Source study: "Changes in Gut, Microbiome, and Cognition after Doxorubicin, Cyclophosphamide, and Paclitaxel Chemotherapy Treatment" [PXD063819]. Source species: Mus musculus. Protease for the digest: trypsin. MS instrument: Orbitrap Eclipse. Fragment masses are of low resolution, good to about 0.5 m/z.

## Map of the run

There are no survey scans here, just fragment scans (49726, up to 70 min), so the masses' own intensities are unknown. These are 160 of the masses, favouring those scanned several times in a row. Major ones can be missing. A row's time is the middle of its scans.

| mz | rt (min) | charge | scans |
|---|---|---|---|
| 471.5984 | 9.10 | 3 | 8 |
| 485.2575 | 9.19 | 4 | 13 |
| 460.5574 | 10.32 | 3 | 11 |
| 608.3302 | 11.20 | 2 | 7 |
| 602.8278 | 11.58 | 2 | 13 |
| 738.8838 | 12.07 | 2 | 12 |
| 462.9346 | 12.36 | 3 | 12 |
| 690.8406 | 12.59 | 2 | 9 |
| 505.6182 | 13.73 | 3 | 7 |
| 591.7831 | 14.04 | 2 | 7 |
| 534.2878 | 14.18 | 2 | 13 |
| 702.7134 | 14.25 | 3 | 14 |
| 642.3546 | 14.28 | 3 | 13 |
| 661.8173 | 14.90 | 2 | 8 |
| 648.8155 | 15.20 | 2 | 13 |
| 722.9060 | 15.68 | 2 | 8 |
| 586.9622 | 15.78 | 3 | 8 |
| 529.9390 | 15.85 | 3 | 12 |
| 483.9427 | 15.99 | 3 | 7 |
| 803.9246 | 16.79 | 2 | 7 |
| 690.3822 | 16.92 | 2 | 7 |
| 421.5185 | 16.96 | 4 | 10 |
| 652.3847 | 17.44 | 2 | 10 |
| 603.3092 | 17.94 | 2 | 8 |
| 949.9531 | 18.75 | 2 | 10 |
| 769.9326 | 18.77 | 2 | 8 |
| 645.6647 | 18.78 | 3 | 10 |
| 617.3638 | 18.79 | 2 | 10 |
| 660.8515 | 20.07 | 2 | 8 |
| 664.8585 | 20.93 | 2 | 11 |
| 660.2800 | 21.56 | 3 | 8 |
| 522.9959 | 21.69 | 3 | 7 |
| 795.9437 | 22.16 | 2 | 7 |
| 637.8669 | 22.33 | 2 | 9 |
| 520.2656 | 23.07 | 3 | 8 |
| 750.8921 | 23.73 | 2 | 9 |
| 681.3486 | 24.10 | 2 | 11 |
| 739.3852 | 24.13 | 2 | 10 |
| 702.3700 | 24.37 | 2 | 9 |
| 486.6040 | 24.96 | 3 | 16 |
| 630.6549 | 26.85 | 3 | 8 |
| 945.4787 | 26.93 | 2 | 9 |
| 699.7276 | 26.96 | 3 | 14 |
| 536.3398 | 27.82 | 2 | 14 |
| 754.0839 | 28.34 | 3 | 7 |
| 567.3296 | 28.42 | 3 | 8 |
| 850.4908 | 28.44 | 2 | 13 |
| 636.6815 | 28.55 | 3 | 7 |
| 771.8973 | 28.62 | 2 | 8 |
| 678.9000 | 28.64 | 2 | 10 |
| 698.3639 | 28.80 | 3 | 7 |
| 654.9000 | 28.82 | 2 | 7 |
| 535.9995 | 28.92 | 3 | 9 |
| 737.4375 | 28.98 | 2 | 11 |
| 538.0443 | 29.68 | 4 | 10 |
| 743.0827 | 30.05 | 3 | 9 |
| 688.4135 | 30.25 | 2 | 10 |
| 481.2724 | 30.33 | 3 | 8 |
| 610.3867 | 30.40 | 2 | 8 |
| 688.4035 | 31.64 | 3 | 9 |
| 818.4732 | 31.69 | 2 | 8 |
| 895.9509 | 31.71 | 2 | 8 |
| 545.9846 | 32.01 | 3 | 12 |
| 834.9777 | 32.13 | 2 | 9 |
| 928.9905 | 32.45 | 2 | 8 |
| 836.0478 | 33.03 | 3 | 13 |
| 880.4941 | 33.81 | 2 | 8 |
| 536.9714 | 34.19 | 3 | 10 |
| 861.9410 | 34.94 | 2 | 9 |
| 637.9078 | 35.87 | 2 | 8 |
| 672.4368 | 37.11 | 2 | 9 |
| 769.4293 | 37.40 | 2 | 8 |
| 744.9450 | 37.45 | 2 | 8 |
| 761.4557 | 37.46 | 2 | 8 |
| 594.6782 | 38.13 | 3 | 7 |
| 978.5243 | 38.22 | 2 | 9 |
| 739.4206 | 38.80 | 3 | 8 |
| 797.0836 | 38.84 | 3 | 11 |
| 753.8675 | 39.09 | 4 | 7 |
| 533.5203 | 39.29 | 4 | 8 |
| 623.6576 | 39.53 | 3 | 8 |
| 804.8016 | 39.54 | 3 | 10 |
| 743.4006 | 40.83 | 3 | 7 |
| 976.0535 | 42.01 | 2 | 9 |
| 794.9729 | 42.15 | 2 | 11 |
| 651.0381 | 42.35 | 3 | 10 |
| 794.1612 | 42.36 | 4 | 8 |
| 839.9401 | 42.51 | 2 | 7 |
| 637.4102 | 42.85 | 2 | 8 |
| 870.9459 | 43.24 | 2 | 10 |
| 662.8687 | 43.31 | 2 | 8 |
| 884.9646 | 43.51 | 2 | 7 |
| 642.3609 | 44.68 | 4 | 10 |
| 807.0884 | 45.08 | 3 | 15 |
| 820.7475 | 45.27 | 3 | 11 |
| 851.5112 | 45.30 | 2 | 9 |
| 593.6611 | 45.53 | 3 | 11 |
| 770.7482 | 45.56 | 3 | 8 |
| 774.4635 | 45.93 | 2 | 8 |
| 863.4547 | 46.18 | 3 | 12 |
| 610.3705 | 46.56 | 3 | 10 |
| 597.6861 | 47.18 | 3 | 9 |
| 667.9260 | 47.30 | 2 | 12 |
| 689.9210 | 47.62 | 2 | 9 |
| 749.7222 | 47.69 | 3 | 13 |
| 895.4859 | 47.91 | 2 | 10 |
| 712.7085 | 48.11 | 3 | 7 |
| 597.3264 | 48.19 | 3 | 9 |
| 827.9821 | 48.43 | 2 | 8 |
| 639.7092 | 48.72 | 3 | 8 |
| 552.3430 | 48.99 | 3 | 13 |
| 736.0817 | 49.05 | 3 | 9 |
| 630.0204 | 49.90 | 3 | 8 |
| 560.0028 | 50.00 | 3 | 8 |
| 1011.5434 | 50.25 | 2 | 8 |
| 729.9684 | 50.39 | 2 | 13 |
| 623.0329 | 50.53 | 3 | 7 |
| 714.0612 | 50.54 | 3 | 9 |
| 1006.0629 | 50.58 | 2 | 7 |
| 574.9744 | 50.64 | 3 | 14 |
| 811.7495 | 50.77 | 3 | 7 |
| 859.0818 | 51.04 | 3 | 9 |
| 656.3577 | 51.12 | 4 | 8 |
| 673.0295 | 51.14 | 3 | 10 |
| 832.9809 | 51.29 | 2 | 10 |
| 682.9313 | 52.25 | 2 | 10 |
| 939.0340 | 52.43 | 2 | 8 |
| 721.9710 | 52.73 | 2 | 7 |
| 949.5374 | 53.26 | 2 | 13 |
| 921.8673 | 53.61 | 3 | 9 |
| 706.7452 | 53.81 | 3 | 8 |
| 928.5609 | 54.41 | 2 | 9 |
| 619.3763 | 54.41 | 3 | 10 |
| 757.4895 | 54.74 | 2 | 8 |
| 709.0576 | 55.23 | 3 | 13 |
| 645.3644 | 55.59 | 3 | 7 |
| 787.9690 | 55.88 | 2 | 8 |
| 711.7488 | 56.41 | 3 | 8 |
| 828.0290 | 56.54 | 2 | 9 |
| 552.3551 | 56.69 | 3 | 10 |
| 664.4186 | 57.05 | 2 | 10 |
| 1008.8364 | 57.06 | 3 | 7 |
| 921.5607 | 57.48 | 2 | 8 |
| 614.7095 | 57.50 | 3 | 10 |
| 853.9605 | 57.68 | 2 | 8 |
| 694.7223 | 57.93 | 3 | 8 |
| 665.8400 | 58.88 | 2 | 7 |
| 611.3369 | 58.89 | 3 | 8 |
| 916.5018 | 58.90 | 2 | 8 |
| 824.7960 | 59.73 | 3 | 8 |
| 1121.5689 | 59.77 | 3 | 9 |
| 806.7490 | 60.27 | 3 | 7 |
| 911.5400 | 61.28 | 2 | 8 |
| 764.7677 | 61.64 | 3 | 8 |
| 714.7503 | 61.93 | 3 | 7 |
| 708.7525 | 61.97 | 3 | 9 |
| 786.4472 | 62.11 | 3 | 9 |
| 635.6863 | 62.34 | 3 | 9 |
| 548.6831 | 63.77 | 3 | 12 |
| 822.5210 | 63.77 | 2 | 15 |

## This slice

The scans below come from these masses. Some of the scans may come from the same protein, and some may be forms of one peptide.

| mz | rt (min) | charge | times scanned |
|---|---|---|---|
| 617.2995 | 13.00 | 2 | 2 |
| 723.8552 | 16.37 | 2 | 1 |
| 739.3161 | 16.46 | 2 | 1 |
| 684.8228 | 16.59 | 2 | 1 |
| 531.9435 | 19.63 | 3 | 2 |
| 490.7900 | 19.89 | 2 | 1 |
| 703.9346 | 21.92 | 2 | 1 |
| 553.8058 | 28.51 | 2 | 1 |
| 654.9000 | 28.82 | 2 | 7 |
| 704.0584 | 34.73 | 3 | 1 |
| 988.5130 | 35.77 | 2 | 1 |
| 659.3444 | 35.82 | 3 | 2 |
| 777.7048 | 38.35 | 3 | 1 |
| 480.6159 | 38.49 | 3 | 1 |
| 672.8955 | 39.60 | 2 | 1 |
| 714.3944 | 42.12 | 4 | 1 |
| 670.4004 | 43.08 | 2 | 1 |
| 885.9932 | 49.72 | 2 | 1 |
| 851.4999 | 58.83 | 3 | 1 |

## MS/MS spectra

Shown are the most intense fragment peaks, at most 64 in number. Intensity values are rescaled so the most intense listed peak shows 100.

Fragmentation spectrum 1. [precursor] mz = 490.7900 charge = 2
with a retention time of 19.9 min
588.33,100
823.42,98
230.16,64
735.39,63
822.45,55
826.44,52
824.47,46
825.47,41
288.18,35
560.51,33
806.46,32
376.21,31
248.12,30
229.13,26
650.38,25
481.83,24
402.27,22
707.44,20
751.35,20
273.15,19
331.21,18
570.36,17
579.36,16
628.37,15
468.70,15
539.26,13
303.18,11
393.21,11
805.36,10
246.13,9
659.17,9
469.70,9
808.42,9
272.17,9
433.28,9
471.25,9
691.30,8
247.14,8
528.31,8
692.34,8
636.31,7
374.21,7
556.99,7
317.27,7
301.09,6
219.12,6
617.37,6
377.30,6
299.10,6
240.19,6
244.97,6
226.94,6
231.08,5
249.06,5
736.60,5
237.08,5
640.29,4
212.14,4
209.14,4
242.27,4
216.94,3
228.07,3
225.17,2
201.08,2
Marked peaks:
229.13: y2-NH3
246.13: y2
303.18: a1
331.21: b1
374.21: a2
376.21: y3-NH3
377.30: y3-NH3 isotope
393.21: y3
402.27: b2
471.25: b3-H2O
481.83: prec-H2O^2
570.36: b4-H2O
579.36: y5
588.33: b4
650.38: y6
707.44: a5
735.39: b5
806.46: b6
Suggested sequence: [TMT6plex]-TASVFAR
Estimated confidence: 99%
From: von Willebrand factor (Vwf, Q8CIZ8)

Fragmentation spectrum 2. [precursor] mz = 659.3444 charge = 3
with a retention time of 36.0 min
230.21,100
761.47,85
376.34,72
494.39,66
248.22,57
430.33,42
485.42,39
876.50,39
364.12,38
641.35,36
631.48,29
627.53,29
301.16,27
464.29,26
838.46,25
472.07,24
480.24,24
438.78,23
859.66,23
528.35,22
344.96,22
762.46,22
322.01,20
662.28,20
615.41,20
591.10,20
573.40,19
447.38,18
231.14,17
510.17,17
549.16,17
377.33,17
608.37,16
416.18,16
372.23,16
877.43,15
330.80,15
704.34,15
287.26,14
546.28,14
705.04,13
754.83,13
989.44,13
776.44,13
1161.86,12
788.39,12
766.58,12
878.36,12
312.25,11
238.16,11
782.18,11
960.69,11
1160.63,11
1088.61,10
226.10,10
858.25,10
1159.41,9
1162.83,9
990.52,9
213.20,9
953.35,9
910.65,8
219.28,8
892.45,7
Marked peaks:
301.16: b3^2
344.96: b4^2
430.33: b6^2
438.78: y8^2
464.29: b2
494.39: y4
573.40: a3
608.37: b9^2
704.34: y6
761.47: y7
762.46: y7 isotope
876.50: y8
877.43: y8 isotope
892.45: b15-H2O^2
Suggested sequence: [TMT6plex]-FSHSGNQLDGPITAFR
Estimated confidence: 99%
From: Zymogen granule membrane protein 16 (Zg16, Q8K0C5)

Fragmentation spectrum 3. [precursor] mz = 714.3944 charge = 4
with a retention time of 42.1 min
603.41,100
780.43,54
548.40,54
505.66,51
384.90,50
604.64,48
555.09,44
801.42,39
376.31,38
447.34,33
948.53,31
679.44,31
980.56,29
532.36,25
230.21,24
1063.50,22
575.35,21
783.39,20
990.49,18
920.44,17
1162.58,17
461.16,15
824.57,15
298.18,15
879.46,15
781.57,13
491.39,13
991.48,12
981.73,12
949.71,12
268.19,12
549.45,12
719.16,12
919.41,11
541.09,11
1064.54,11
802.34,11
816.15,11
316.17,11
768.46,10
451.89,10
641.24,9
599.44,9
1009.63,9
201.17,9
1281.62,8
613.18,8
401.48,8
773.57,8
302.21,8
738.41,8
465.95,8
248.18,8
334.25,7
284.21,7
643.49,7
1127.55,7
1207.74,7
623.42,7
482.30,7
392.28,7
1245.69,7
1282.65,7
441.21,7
Marked peaks:
384.90: b5^2
441.21: b6^2
461.16: y12^3
482.30: b2-NH3
505.66: b7^2
555.09: b8^2
641.24: y11^2
719.16: y13^2
738.41: b12^2
768.46: b5
816.15: b14^2
824.57: y15^2
919.41: y7
990.49: y8
991.48: y8 isotope
1009.63: b7
1127.55: y9
1207.74: b9
1281.62: y11
1282.65: y11 isotope
Suggested sequence: [TMT6plex]-RLPGDIQVVPIGVGPHANMQELER
Estimated confidence: 99%
From: von Willebrand factor (Vwf, Q8CIZ8)

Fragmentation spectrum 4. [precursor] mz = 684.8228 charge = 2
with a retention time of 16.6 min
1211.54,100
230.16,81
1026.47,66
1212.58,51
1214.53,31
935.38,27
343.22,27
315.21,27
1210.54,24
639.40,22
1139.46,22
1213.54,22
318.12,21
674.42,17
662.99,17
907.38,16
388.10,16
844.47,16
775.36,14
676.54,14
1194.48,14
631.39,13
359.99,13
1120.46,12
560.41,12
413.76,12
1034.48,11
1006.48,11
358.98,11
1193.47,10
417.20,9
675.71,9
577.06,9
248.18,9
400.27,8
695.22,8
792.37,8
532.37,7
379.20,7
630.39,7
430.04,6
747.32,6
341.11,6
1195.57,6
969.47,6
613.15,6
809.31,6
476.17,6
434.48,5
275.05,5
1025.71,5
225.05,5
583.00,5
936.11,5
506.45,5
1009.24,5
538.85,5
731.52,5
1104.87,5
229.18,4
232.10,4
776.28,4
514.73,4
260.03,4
Marked peaks:
315.21: a1
318.12: y2-NH3
343.22: b1
400.27: b2
417.20: y3-NH3
476.17: y7-H2O^2
532.37: a3
560.41: b3
674.42: b4
675.71: prec-H2O^2
695.22: y5
747.32: a5
775.36: b5
776.28: b5 isotope
792.37: y6-NH3
809.31: y6
907.38: a6
935.38: b6
969.47: y7
1006.48: a7
1009.24: y8-NH3
1026.47: y8
1034.48: b7
1194.48: b8
1195.57: b8 isotope
Suggested sequence: [TMT6plex]-IGC[Carbamidomethyl]NTC[Carbamidomethyl]VC[Carbamidomethyl]R
Estimated confidence: 99%
From: von Willebrand factor (Vwf, Q8CIZ8)

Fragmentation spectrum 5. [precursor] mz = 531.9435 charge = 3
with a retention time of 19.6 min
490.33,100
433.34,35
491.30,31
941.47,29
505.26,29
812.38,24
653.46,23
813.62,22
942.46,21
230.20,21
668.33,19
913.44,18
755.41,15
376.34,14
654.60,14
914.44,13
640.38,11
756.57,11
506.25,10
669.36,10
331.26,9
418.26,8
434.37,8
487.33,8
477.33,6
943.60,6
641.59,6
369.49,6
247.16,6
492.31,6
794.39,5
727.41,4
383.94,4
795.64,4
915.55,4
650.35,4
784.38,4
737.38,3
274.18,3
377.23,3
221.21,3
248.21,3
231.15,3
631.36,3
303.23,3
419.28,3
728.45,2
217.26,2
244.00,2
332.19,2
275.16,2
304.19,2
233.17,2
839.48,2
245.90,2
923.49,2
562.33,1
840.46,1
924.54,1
Marked peaks:
217.26: y2^2
303.23: a1
331.26: b1
376.34: y1
377.23: y1 isotope
418.26: b2
419.28: b2 isotope
433.34: y2
434.37: y2 isotope
477.33: a3
487.33: b3-H2O
490.33: y3
491.30: y3 isotope
505.26: b3
506.25: b3 isotope
640.38: a4
650.35: b4-H2O
653.46: y4
668.33: b4
669.36: b4 isotope
737.38: b5-H2O
755.41: b5
794.39: b6-H2O
812.38: b6
839.48: y6
840.46: y6 isotope
941.47: b7
942.46: b7 isotope
Suggested sequence: [TMT6plex]-TSSYSGEYGGK[TMT6plex]
Estimated confidence: 99%
From: Zymogen granule membrane protein 16 (Zg16, Q8K0C5)

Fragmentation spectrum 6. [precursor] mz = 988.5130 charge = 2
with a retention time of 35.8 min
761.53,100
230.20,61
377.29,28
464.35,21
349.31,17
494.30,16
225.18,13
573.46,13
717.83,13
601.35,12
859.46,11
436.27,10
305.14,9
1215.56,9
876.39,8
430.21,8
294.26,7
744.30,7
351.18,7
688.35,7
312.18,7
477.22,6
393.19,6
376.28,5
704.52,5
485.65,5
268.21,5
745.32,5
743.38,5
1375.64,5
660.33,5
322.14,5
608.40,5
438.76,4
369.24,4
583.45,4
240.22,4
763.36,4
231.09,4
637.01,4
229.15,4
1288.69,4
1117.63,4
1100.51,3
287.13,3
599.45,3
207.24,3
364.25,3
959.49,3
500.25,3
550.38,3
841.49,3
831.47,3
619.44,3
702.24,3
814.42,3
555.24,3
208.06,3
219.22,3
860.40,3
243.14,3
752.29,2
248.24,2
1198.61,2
Same neutral mass as scan 2, in a different charge state and at about the same time. Shared peaks include that scan's b2, y4, y6, y7, y8 and y8^2.
Marked peaks:
305.14: y2-NH3
322.14: y2
349.31: a1
376.28: y3-NH3
377.29: b1
393.19: y3
436.27: a2
438.76: y8^2
464.35: b2
477.22: y4-NH3
494.30: y4
573.46: a3
583.45: b3-H2O
601.35: b3
660.33: a4
688.35: b4
704.52: y6
743.38: y7-H2O
761.53: y7
831.47: a6
841.49: b6-H2O
859.46: b6
860.40: b6 isotope
876.39: y8
959.49: a7
1117.63: y10
1198.61: b9-NH3
1215.56: b9
1288.69: y12
1375.64: y13
Suggested sequence: [TMT6plex]-FSHSGNQLDGPITAFR
Estimated confidence: 99%
From: Zymogen granule membrane protein 16 (Zg16, Q8K0C5)

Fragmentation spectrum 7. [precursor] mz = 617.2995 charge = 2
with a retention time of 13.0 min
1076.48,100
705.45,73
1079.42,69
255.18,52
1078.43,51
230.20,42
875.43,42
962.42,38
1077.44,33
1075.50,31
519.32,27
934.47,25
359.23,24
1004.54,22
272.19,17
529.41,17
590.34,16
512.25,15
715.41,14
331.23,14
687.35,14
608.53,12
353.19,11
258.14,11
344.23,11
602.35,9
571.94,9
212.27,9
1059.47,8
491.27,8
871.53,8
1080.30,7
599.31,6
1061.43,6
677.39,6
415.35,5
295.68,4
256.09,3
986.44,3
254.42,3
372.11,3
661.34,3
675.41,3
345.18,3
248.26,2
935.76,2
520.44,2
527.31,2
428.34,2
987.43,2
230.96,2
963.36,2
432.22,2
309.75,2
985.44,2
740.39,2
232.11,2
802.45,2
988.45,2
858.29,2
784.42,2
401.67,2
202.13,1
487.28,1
Marked peaks:
255.18: y2-NH3
272.19: y2
331.23: a1
359.23: b1
432.22: y3
491.27: a2
512.25: y4-NH3
519.32: b2
520.44: b2 isotope
529.41: y4
590.34: a3
599.31: y5-NH3
608.53: prec-H2O^2
677.39: a4
687.35: b4-H2O
705.45: b4
715.41: y6
784.42: b5-H2O
802.45: b5
875.43: y7
934.47: a6
962.42: b6
963.36: b6 isotope
1059.47: b7
Suggested sequence: [TMT6plex]-EC[Carbamidomethyl]VSPC[Carbamidomethyl]PR
Estimated confidence: 99%
From: von Willebrand factor (Vwf, Q8CIZ8)

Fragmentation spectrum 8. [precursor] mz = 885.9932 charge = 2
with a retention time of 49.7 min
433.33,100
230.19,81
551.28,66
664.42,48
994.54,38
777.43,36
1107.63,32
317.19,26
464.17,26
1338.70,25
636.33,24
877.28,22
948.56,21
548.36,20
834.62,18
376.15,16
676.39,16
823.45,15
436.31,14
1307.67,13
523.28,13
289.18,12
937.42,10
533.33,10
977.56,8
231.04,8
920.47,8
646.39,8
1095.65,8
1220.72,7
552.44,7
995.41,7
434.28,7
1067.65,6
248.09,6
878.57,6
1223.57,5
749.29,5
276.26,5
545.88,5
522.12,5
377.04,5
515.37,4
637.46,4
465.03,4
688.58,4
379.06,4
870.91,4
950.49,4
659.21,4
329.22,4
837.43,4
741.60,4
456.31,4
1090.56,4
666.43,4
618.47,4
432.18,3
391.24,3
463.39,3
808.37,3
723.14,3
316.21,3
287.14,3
Marked peaks:
289.18: a1
317.19: b1
376.15: y1
377.04: y1 isotope
433.33: y2
434.28: y2 isotope
436.31: a2
464.17: b2
465.03: b2 isotope
523.28: a3
533.33: b3-H2O
548.36: y3
551.28: b3
552.44: b3 isotope
636.33: a4
646.39: b4-H2O
664.42: b4
676.39: y4
777.43: b5
823.45: y5
834.62: b6
877.28: prec-H2O^2
937.42: y6
948.56: b7
977.56: y7-NH3
994.54: y7
995.41: y7 isotope
1067.65: a8
1090.56: y8-NH3
1095.65: b8
1107.63: y8
1220.72: y9
1223.57: b9
1307.67: y10
1338.70: b10
Suggested sequence: [TMT6plex]-SFSILGNFQDGK[TMT6plex]
Estimated confidence: 99%
From: von Willebrand factor (Vwf, Q8CIZ8)

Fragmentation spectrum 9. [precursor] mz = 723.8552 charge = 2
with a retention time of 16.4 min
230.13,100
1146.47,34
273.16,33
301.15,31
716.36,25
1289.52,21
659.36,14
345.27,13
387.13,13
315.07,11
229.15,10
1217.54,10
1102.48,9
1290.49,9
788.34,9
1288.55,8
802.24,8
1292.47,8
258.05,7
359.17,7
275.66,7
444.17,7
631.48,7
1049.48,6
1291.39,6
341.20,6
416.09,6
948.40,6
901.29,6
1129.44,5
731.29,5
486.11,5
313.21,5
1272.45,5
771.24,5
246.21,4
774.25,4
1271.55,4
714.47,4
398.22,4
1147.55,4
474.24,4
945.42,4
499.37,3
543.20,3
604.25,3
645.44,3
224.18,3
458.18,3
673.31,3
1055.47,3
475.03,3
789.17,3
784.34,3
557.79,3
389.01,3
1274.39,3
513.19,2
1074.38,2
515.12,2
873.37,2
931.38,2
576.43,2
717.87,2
Marked peaks:
229.15: y2-NH3
246.21: y2
273.16: a1
301.15: b1
345.27: y3
398.22: b2
474.24: y4
499.37: b3
659.36: b4
716.36: b5
731.29: y6
788.34: y7
789.17: y7 isotope
931.38: y8-NH3
945.42: a7
948.40: y8
1049.48: y9
1102.48: b8
1129.44: y10-NH3
1146.47: y10
1147.55: y10 isotope
1272.45: b10
Suggested sequence: [TMT6plex]-APTC[Carbamidomethyl]GPC[Carbamidomethyl]EVAR
Estimated confidence: 99%
From: von Willebrand factor (Vwf, Q8CIZ8)

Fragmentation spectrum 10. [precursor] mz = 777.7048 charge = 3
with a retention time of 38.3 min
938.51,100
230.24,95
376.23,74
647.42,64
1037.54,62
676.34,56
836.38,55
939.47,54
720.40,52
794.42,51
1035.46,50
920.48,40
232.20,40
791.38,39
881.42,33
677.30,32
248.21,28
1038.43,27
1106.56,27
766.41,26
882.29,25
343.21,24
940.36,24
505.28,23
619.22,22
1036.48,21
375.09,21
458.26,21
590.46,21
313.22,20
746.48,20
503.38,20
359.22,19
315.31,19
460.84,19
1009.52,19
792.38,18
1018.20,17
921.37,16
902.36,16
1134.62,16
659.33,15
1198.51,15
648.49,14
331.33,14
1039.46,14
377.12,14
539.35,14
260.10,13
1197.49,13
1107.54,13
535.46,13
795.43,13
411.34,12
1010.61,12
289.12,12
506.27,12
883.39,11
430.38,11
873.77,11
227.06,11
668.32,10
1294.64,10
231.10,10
Marked peaks:
343.21: b1
359.22: y1-NH3
376.23: y1
377.12: y1 isotope
503.38: b2
505.28: y2
590.46: b9-H2O^2 or b3
619.22: y3
647.42: b4
648.49: b4 isotope
659.33: y4-NH3
676.34: y4
677.30: y4 isotope
766.41: a5
791.38: y5
792.38: y5 isotope
794.42: b5
795.43: b5 isotope
881.42: b6
920.48: y6
921.37: y6 isotope
938.51: b7
939.47: b7 isotope
1035.46: y7
1036.48: y7 isotope
1037.54: b8
1038.43: b8 isotope
1134.62: y8
1197.49: b9
1294.64: y9
Suggested sequence: [TMT6plex]-LC[Carbamidomethyl]SGFSGVC[Carbamidomethyl]VDEDGNEK[TMT6plex]
Estimated confidence: 99%
From: von Willebrand factor (Vwf, Q8CIZ8)

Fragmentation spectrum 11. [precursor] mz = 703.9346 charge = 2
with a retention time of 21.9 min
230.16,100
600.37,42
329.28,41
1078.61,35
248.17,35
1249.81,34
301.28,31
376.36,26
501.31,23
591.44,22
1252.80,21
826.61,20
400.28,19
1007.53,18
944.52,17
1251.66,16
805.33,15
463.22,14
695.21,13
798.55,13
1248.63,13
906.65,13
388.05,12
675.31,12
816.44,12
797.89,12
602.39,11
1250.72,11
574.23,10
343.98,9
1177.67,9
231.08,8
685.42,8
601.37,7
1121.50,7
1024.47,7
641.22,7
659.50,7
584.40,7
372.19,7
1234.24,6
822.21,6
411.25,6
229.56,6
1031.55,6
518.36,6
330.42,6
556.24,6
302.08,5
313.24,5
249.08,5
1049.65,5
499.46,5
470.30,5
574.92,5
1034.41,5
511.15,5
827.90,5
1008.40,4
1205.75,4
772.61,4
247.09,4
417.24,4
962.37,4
Marked peaks:
301.28: a1
329.28: b1
372.19: a2
376.36: y1
400.28: b2
463.22: y2
501.31: b3
574.23: y3-NH3 or a4
584.40: b4-H2O
591.44: y3
602.39: b4
675.31: a5
685.42: b5-H2O
695.21: prec-H2O^2
798.55: b6-H2O
805.33: y5
816.44: b6
906.65: y6
944.52: b7
1007.53: y7
1008.40: y7 isotope
1031.55: b8
1078.61: y8
Suggested sequence: [TMT6plex]-VATTTIQSK[TMT6plex]
Estimated confidence: 99%
From: Inter-alpha-trypsin inhibitor heavy chain H2 (Itih2, Q61703)

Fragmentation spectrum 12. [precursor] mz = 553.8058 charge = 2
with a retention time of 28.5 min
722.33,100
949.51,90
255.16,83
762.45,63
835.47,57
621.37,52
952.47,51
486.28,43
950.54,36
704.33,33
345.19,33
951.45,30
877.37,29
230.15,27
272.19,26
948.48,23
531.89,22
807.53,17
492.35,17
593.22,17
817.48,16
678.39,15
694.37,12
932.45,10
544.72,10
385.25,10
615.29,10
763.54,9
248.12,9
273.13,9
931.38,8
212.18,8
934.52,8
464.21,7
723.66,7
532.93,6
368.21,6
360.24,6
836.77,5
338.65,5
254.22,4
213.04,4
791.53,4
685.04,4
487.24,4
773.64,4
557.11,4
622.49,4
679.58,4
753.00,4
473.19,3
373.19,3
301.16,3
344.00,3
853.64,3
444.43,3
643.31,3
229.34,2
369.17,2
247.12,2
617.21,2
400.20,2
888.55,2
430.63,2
Marked peaks:
254.22: y2-H2O
255.16: y2-NH3
272.19: y2
345.19: b1
368.21: y3-NH3
385.25: y3
464.21: a2
486.28: y4
487.24: y4 isotope
492.35: b2
544.72: prec-H2O^2
593.22: a3
615.29: y5
621.37: b3
622.49: b3 isotope
694.37: a4
704.33: b4-H2O
722.33: b4
762.45: y6
763.54: y6 isotope
817.48: b5-H2O
835.47: b5
932.45: b6
Suggested sequence: [TMT6plex]-DFETLPR
Estimated confidence: 99%
From: von Willebrand factor (Vwf, Q8CIZ8)

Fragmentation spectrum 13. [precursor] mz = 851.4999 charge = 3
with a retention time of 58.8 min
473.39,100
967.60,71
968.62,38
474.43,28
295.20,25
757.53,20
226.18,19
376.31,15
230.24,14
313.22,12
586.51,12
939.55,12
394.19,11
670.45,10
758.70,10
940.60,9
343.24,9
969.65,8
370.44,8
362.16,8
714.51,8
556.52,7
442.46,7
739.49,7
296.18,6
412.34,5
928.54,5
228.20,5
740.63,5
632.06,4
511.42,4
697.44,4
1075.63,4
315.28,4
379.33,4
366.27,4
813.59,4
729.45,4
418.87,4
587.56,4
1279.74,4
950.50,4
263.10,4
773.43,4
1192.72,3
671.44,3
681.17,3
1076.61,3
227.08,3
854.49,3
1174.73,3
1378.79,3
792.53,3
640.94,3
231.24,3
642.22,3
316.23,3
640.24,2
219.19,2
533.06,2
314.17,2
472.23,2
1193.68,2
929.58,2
Marked peaks:
315.28: a1
343.24: b1
376.31: y1
442.46: b2
473.39: y2
474.43: y2 isotope
556.52: b3
586.51: y3
587.56: y3 isotope
670.45: b4
671.44: b4 isotope
714.51: y4
729.45: a5
757.53: b5
758.70: b5 isotope
813.59: y5
854.49: b6
928.54: y6
929.58: y6 isotope
939.55: a7
967.60: b7
968.62: b7 isotope
1075.63: y7
1076.61: y7 isotope
1192.72: b9
1193.68: b9 isotope
1279.74: b10
1378.79: b11
Suggested sequence: [TMT6plex]-LVNNSPLPQSVVFDVQIPK[TMT6plex]
Estimated confidence: 99%
From: Inter-alpha-trypsin inhibitor heavy chain H2 (Itih2, Q61703)

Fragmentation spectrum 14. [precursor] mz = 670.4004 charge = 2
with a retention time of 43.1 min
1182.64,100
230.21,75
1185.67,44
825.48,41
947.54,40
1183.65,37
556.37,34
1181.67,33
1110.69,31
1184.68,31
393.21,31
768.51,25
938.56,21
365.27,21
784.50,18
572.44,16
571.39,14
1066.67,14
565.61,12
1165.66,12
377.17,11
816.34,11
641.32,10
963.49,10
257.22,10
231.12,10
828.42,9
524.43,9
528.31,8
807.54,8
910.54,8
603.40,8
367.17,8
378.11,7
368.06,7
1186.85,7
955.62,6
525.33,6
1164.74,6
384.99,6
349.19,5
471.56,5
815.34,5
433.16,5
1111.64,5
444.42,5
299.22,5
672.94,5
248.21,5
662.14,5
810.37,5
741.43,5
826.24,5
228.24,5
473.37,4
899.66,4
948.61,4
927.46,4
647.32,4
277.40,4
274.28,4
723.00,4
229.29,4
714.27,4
Marked peaks:
257.22: y2-NH3
274.28: y2
365.27: a1
393.21: b1
528.31: a2
556.37: b2
572.44: y5
641.32: a3
768.51: b4
784.50: y7
807.54: b5-H2O
825.48: b5
910.54: a6
938.56: b6
947.54: y8
948.61: y8 isotope
1066.67: b7
1165.66: b8
Suggested sequence: [TMT6plex]-YYIVGLQVR
Estimated confidence: 99%
From: Zymogen granule membrane protein 16 (Zg16, Q8K0C5)

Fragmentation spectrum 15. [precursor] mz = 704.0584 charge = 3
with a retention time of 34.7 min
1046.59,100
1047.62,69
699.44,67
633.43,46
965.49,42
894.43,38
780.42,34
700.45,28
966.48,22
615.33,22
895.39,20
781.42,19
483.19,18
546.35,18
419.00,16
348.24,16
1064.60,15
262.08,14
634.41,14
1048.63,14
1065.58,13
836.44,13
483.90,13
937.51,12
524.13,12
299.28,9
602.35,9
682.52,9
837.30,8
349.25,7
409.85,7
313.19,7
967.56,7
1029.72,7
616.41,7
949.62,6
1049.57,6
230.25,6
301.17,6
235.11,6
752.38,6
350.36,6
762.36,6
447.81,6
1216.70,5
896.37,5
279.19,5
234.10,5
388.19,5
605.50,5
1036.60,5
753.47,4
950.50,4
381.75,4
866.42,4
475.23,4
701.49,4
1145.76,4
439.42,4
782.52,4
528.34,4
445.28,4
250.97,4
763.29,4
Marked peaks:
301.17: b1
388.19: b2
419.00: y7^2
445.28: b3
524.13: y9^2 or b9-H2O^2
528.34: b4-H2O
546.35: b4
602.35: y5
615.33: b5-H2O
616.41: b5-H2O isotope
633.43: b5
634.41: b5 isotope
699.44: y6
700.45: y6 isotope
752.38: a6
762.36: b6-H2O
763.29: b6-H2O isotope
780.42: b6
781.42: b6 isotope
836.44: y7
837.30: y7 isotope
866.42: a7
894.43: b7
895.39: b7 isotope
937.51: a8
949.62: y8
950.50: y8 isotope
965.49: b8
966.48: b8 isotope
1046.59: y9
1047.62: y9 isotope
1064.60: b9
1145.76: y10
1216.70: y11
Suggested sequence: [TMT6plex]-ASGTSFNAVPLHPNTVLR
Estimated confidence: 99%
From: Zymogen granule membrane protein 16 (Zg16, Q8K0C5)

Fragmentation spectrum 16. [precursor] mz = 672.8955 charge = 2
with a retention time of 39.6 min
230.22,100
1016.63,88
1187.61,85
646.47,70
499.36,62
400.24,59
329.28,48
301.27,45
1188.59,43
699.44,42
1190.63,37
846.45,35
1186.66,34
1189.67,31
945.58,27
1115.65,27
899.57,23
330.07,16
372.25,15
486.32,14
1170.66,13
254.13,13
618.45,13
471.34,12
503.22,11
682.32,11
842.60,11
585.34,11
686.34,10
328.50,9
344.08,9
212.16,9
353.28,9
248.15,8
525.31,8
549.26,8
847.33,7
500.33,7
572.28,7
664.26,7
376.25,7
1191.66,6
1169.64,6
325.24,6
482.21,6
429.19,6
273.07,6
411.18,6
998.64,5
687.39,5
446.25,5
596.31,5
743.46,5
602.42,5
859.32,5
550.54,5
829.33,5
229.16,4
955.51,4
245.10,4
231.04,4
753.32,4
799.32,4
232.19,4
Marked peaks:
273.07: y2-NH3
301.27: a1
329.28: b1
372.25: a2
400.24: b2
429.19: y4-NH3
446.25: y4
471.34: a3
486.32: y5-NH3
499.36: b3
500.33: b3 isotope
503.22: y5
585.34: y6-NH3
602.42: y6
618.45: a4
646.47: b4
682.32: y7-NH3
699.44: y7
743.46: b5
842.60: b6
846.45: y8
847.33: y8 isotope
899.57: b7
945.58: y9
1016.63: y10
1170.66: b10
Suggested sequence: [TMT6plex]-VAVFPVGVGDR
Estimated confidence: 99%
From: von Willebrand factor (Vwf, Q8CIZ8)

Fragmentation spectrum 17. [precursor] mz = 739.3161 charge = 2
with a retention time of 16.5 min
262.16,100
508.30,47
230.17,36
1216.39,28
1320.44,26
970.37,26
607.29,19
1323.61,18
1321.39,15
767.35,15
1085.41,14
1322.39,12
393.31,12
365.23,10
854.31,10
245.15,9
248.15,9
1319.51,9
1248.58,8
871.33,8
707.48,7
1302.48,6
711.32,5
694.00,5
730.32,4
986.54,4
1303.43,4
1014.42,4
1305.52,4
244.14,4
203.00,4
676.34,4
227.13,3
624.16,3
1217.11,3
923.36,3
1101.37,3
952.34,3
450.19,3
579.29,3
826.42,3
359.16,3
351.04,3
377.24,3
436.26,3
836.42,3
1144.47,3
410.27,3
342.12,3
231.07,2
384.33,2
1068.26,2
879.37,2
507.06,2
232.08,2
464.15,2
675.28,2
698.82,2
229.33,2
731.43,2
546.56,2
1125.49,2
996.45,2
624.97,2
Marked peaks:
244.14: y2-H2O
245.15: y2-NH3
262.16: y2
359.16: y3-H2O
365.23: a1
377.24: y3
393.31: b1
436.26: y7^2
464.15: y4
508.30: b2
579.29: a3
607.29: b3
624.16: y5
711.32: y6
730.32: prec-H2O^2
767.35: b4
826.42: a5
836.42: b5-H2O
854.31: b5 or y7-NH3
871.33: y7
952.34: y8-H2O
970.37: y8
996.45: b6-H2O
1014.42: b6
1085.41: y9
1101.37: b7
1216.39: b8
Suggested sequence: [TMT6plex]-YDVC[Carbamidomethyl]SC[Carbamidomethyl]SDSR
Estimated confidence: 99%
From: von Willebrand factor (Vwf, Q8CIZ8)

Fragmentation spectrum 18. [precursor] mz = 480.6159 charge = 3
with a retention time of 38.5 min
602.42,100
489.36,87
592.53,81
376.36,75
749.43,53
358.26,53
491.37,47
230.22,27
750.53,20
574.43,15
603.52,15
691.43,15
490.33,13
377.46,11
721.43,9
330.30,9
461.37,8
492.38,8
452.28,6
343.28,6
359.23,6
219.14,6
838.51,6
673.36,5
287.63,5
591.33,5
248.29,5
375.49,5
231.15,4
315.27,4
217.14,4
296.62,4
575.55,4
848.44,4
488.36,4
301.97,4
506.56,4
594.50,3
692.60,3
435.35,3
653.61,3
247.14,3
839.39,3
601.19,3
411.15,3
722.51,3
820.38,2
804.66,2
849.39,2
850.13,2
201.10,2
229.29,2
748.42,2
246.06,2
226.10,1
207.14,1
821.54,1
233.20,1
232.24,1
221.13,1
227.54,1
Marked peaks:
330.30: a1
358.26: b1
359.23: b1 isotope
376.36: y1
377.46: y1 isotope
461.37: a2
489.36: b2
490.33: b2 isotope
491.37: y2
492.38: y2 isotope
574.43: a3 or y3-H2O
592.53: y3
602.42: b3
603.52: b3 isotope
691.43: y4
692.60: y4 isotope
749.43: b4
750.53: b4 isotope
838.51: y5
839.39: y5 isotope
Suggested sequence: [TMT6plex]-QMIFVTDK[TMT6plex]
Estimated confidence: 99%
From: Zymogen granule membrane protein 16 (Zg16, Q8K0C5)

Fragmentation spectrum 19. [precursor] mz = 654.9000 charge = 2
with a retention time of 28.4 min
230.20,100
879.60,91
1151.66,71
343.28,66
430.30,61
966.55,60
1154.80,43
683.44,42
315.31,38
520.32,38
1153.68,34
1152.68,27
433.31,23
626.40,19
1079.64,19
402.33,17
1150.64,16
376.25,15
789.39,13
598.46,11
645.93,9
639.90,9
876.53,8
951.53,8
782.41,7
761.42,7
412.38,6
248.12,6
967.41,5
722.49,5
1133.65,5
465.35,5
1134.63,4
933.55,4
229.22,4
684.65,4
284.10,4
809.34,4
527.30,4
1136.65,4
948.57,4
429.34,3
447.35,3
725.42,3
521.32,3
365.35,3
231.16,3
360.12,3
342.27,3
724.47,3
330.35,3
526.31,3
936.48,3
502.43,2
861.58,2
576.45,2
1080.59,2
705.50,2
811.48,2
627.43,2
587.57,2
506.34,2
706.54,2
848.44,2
Marked peaks:
315.31: a1
342.27: y4^2
343.28: b1
376.25: y1
402.33: a2
412.38: b2-H2O
430.30: b2
433.31: y2
520.32: y3
521.32: y3 isotope
527.30: b3
598.46: a4
626.40: b4
627.43: b4 isotope
645.93: prec-H2O^2
683.44: y4
782.41: y5
789.39: b5
848.44: a6
861.58: y6-H2O
876.53: b6
879.60: y6
933.55: b7
948.57: y7-H2O
966.55: y7
967.41: y7 isotope
Suggested sequence: [TMT6plex]-LSPVYSGK[TMT6plex]
Estimated confidence: 99%
From: von Willebrand factor (Vwf, Q8CIZ8)

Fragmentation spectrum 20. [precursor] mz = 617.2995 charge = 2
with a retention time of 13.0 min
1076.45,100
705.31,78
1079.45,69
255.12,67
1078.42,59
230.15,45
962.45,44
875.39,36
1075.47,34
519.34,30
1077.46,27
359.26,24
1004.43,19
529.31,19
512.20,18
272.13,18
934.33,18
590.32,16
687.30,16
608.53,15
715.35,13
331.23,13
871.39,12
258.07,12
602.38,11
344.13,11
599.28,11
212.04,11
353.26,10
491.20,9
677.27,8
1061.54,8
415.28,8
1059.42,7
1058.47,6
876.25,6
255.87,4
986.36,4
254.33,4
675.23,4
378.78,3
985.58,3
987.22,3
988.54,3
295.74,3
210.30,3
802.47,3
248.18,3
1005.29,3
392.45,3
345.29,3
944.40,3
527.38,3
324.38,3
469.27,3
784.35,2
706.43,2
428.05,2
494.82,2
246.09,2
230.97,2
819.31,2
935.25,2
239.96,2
Same precursor as scan 7 and at about the same time. Recurring here: scan 7's b4, b5, b6, b7, y2, y4, y6 and y7.
Marked peaks:
255.12: y2-NH3
272.13: y2
331.23: a1
359.26: b1
415.28: y3-NH3
491.20: a2
512.20: y4-NH3
519.34: b2
529.31: y4
590.32: a3
599.28: y5-NH3
608.53: prec-H2O^2
687.30: b4-H2O
705.31: b4
706.43: b4 isotope
715.35: y6
784.35: b5-H2O
802.47: b5
875.39: y7
876.25: y7 isotope
944.40: b6-H2O
962.45: b6
1059.42: b7
Suggested sequence: [TMT6plex]-EC[Carbamidomethyl]VSPC[Carbamidomethyl]PR
Estimated confidence: 99%
From: von Willebrand factor (Vwf, Q8CIZ8)

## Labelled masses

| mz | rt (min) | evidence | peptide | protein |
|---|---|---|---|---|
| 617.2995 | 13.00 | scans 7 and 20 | [TMT6plex]-EC[Carbamidomethyl]VSPC[Carbamidomethyl]PR | Vwf |
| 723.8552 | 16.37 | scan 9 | [TMT6plex]-APTC[Carbamidomethyl]GPC[Carbamidomethyl]EVAR | Vwf |
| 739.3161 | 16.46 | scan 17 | [TMT6plex]-YDVC[Carbamidomethyl]SC[Carbamidomethyl]SDSR | Vwf |
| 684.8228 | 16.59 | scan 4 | [TMT6plex]-IGC[Carbamidomethyl]NTC[Carbamidomethyl]VC[Carbamidomethyl]R | Vwf |
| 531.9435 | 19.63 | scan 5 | [TMT6plex]-TSSYSGEYGGK[TMT6plex] | Zg16 |
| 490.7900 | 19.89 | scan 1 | [TMT6plex]-TASVFAR | Vwf |
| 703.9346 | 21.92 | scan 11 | [TMT6plex]-VATTTIQSK[TMT6plex] | Itih2 |
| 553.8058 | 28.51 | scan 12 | [TMT6plex]-DFETLPR | Vwf |
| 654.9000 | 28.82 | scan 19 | [TMT6plex]-LSPVYSGK[TMT6plex] | Vwf |
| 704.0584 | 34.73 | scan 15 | [TMT6plex]-ASGTSFNAVPLHPNTVLR | Zg16 |
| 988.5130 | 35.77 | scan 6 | [TMT6plex]-FSHSGNQLDGPITAFR | Zg16 |
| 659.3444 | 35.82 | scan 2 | [TMT6plex]-FSHSGNQLDGPITAFR | Zg16 |
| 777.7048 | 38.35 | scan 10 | [TMT6plex]-LC[Carbamidomethyl]SGFSGVC[Carbamidomethyl]VDEDGNEK[TMT6plex] | Vwf |
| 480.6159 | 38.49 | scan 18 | [TMT6plex]-QMIFVTDK[TMT6plex] | Zg16 |
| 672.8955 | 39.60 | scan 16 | [TMT6plex]-VAVFPVGVGDR | Vwf |
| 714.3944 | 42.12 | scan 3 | [TMT6plex]-RLPGDIQVVPIGVGPHANMQELER | Vwf |
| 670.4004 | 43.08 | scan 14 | [TMT6plex]-YYIVGLQVR | Zg16 |
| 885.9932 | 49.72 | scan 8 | [TMT6plex]-SFSILGNFQDGK[TMT6plex] | Vwf |
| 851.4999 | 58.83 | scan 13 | [TMT6plex]-LVNNSPLPQSVVFDVQIPK[TMT6plex] | Itih2 |

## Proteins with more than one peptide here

- Scans 1, 3, 4, 7, 8, 9, 10, 12, 16, 17, 19 and 20: 11 peptides of von Willebrand factor (Vwf, Q8CIZ8). These scans cover residues 69-80, 230-236, 303-310, 512-519, 610-619, 844-852, 1618-1641, 1653-1659, 1820-1830, 1871-1887 and 2301-2311 of its 2813 residues.
- Scans 2, 5, 6, 14, 15 and 18: 5 peptides of Zymogen granule membrane protein 16 (Zg16, Q8K0C5). These scans cover residues 23-33, 38-53, 59-67, 107-114 and 123-140 of its 167 residues.
- Scans 11 and 13: 2 peptides of Inter-alpha-trypsin inhibitor heavy chain H2 (Itih2, Q61703). These scans cover residues 85-112 of its 946 residues.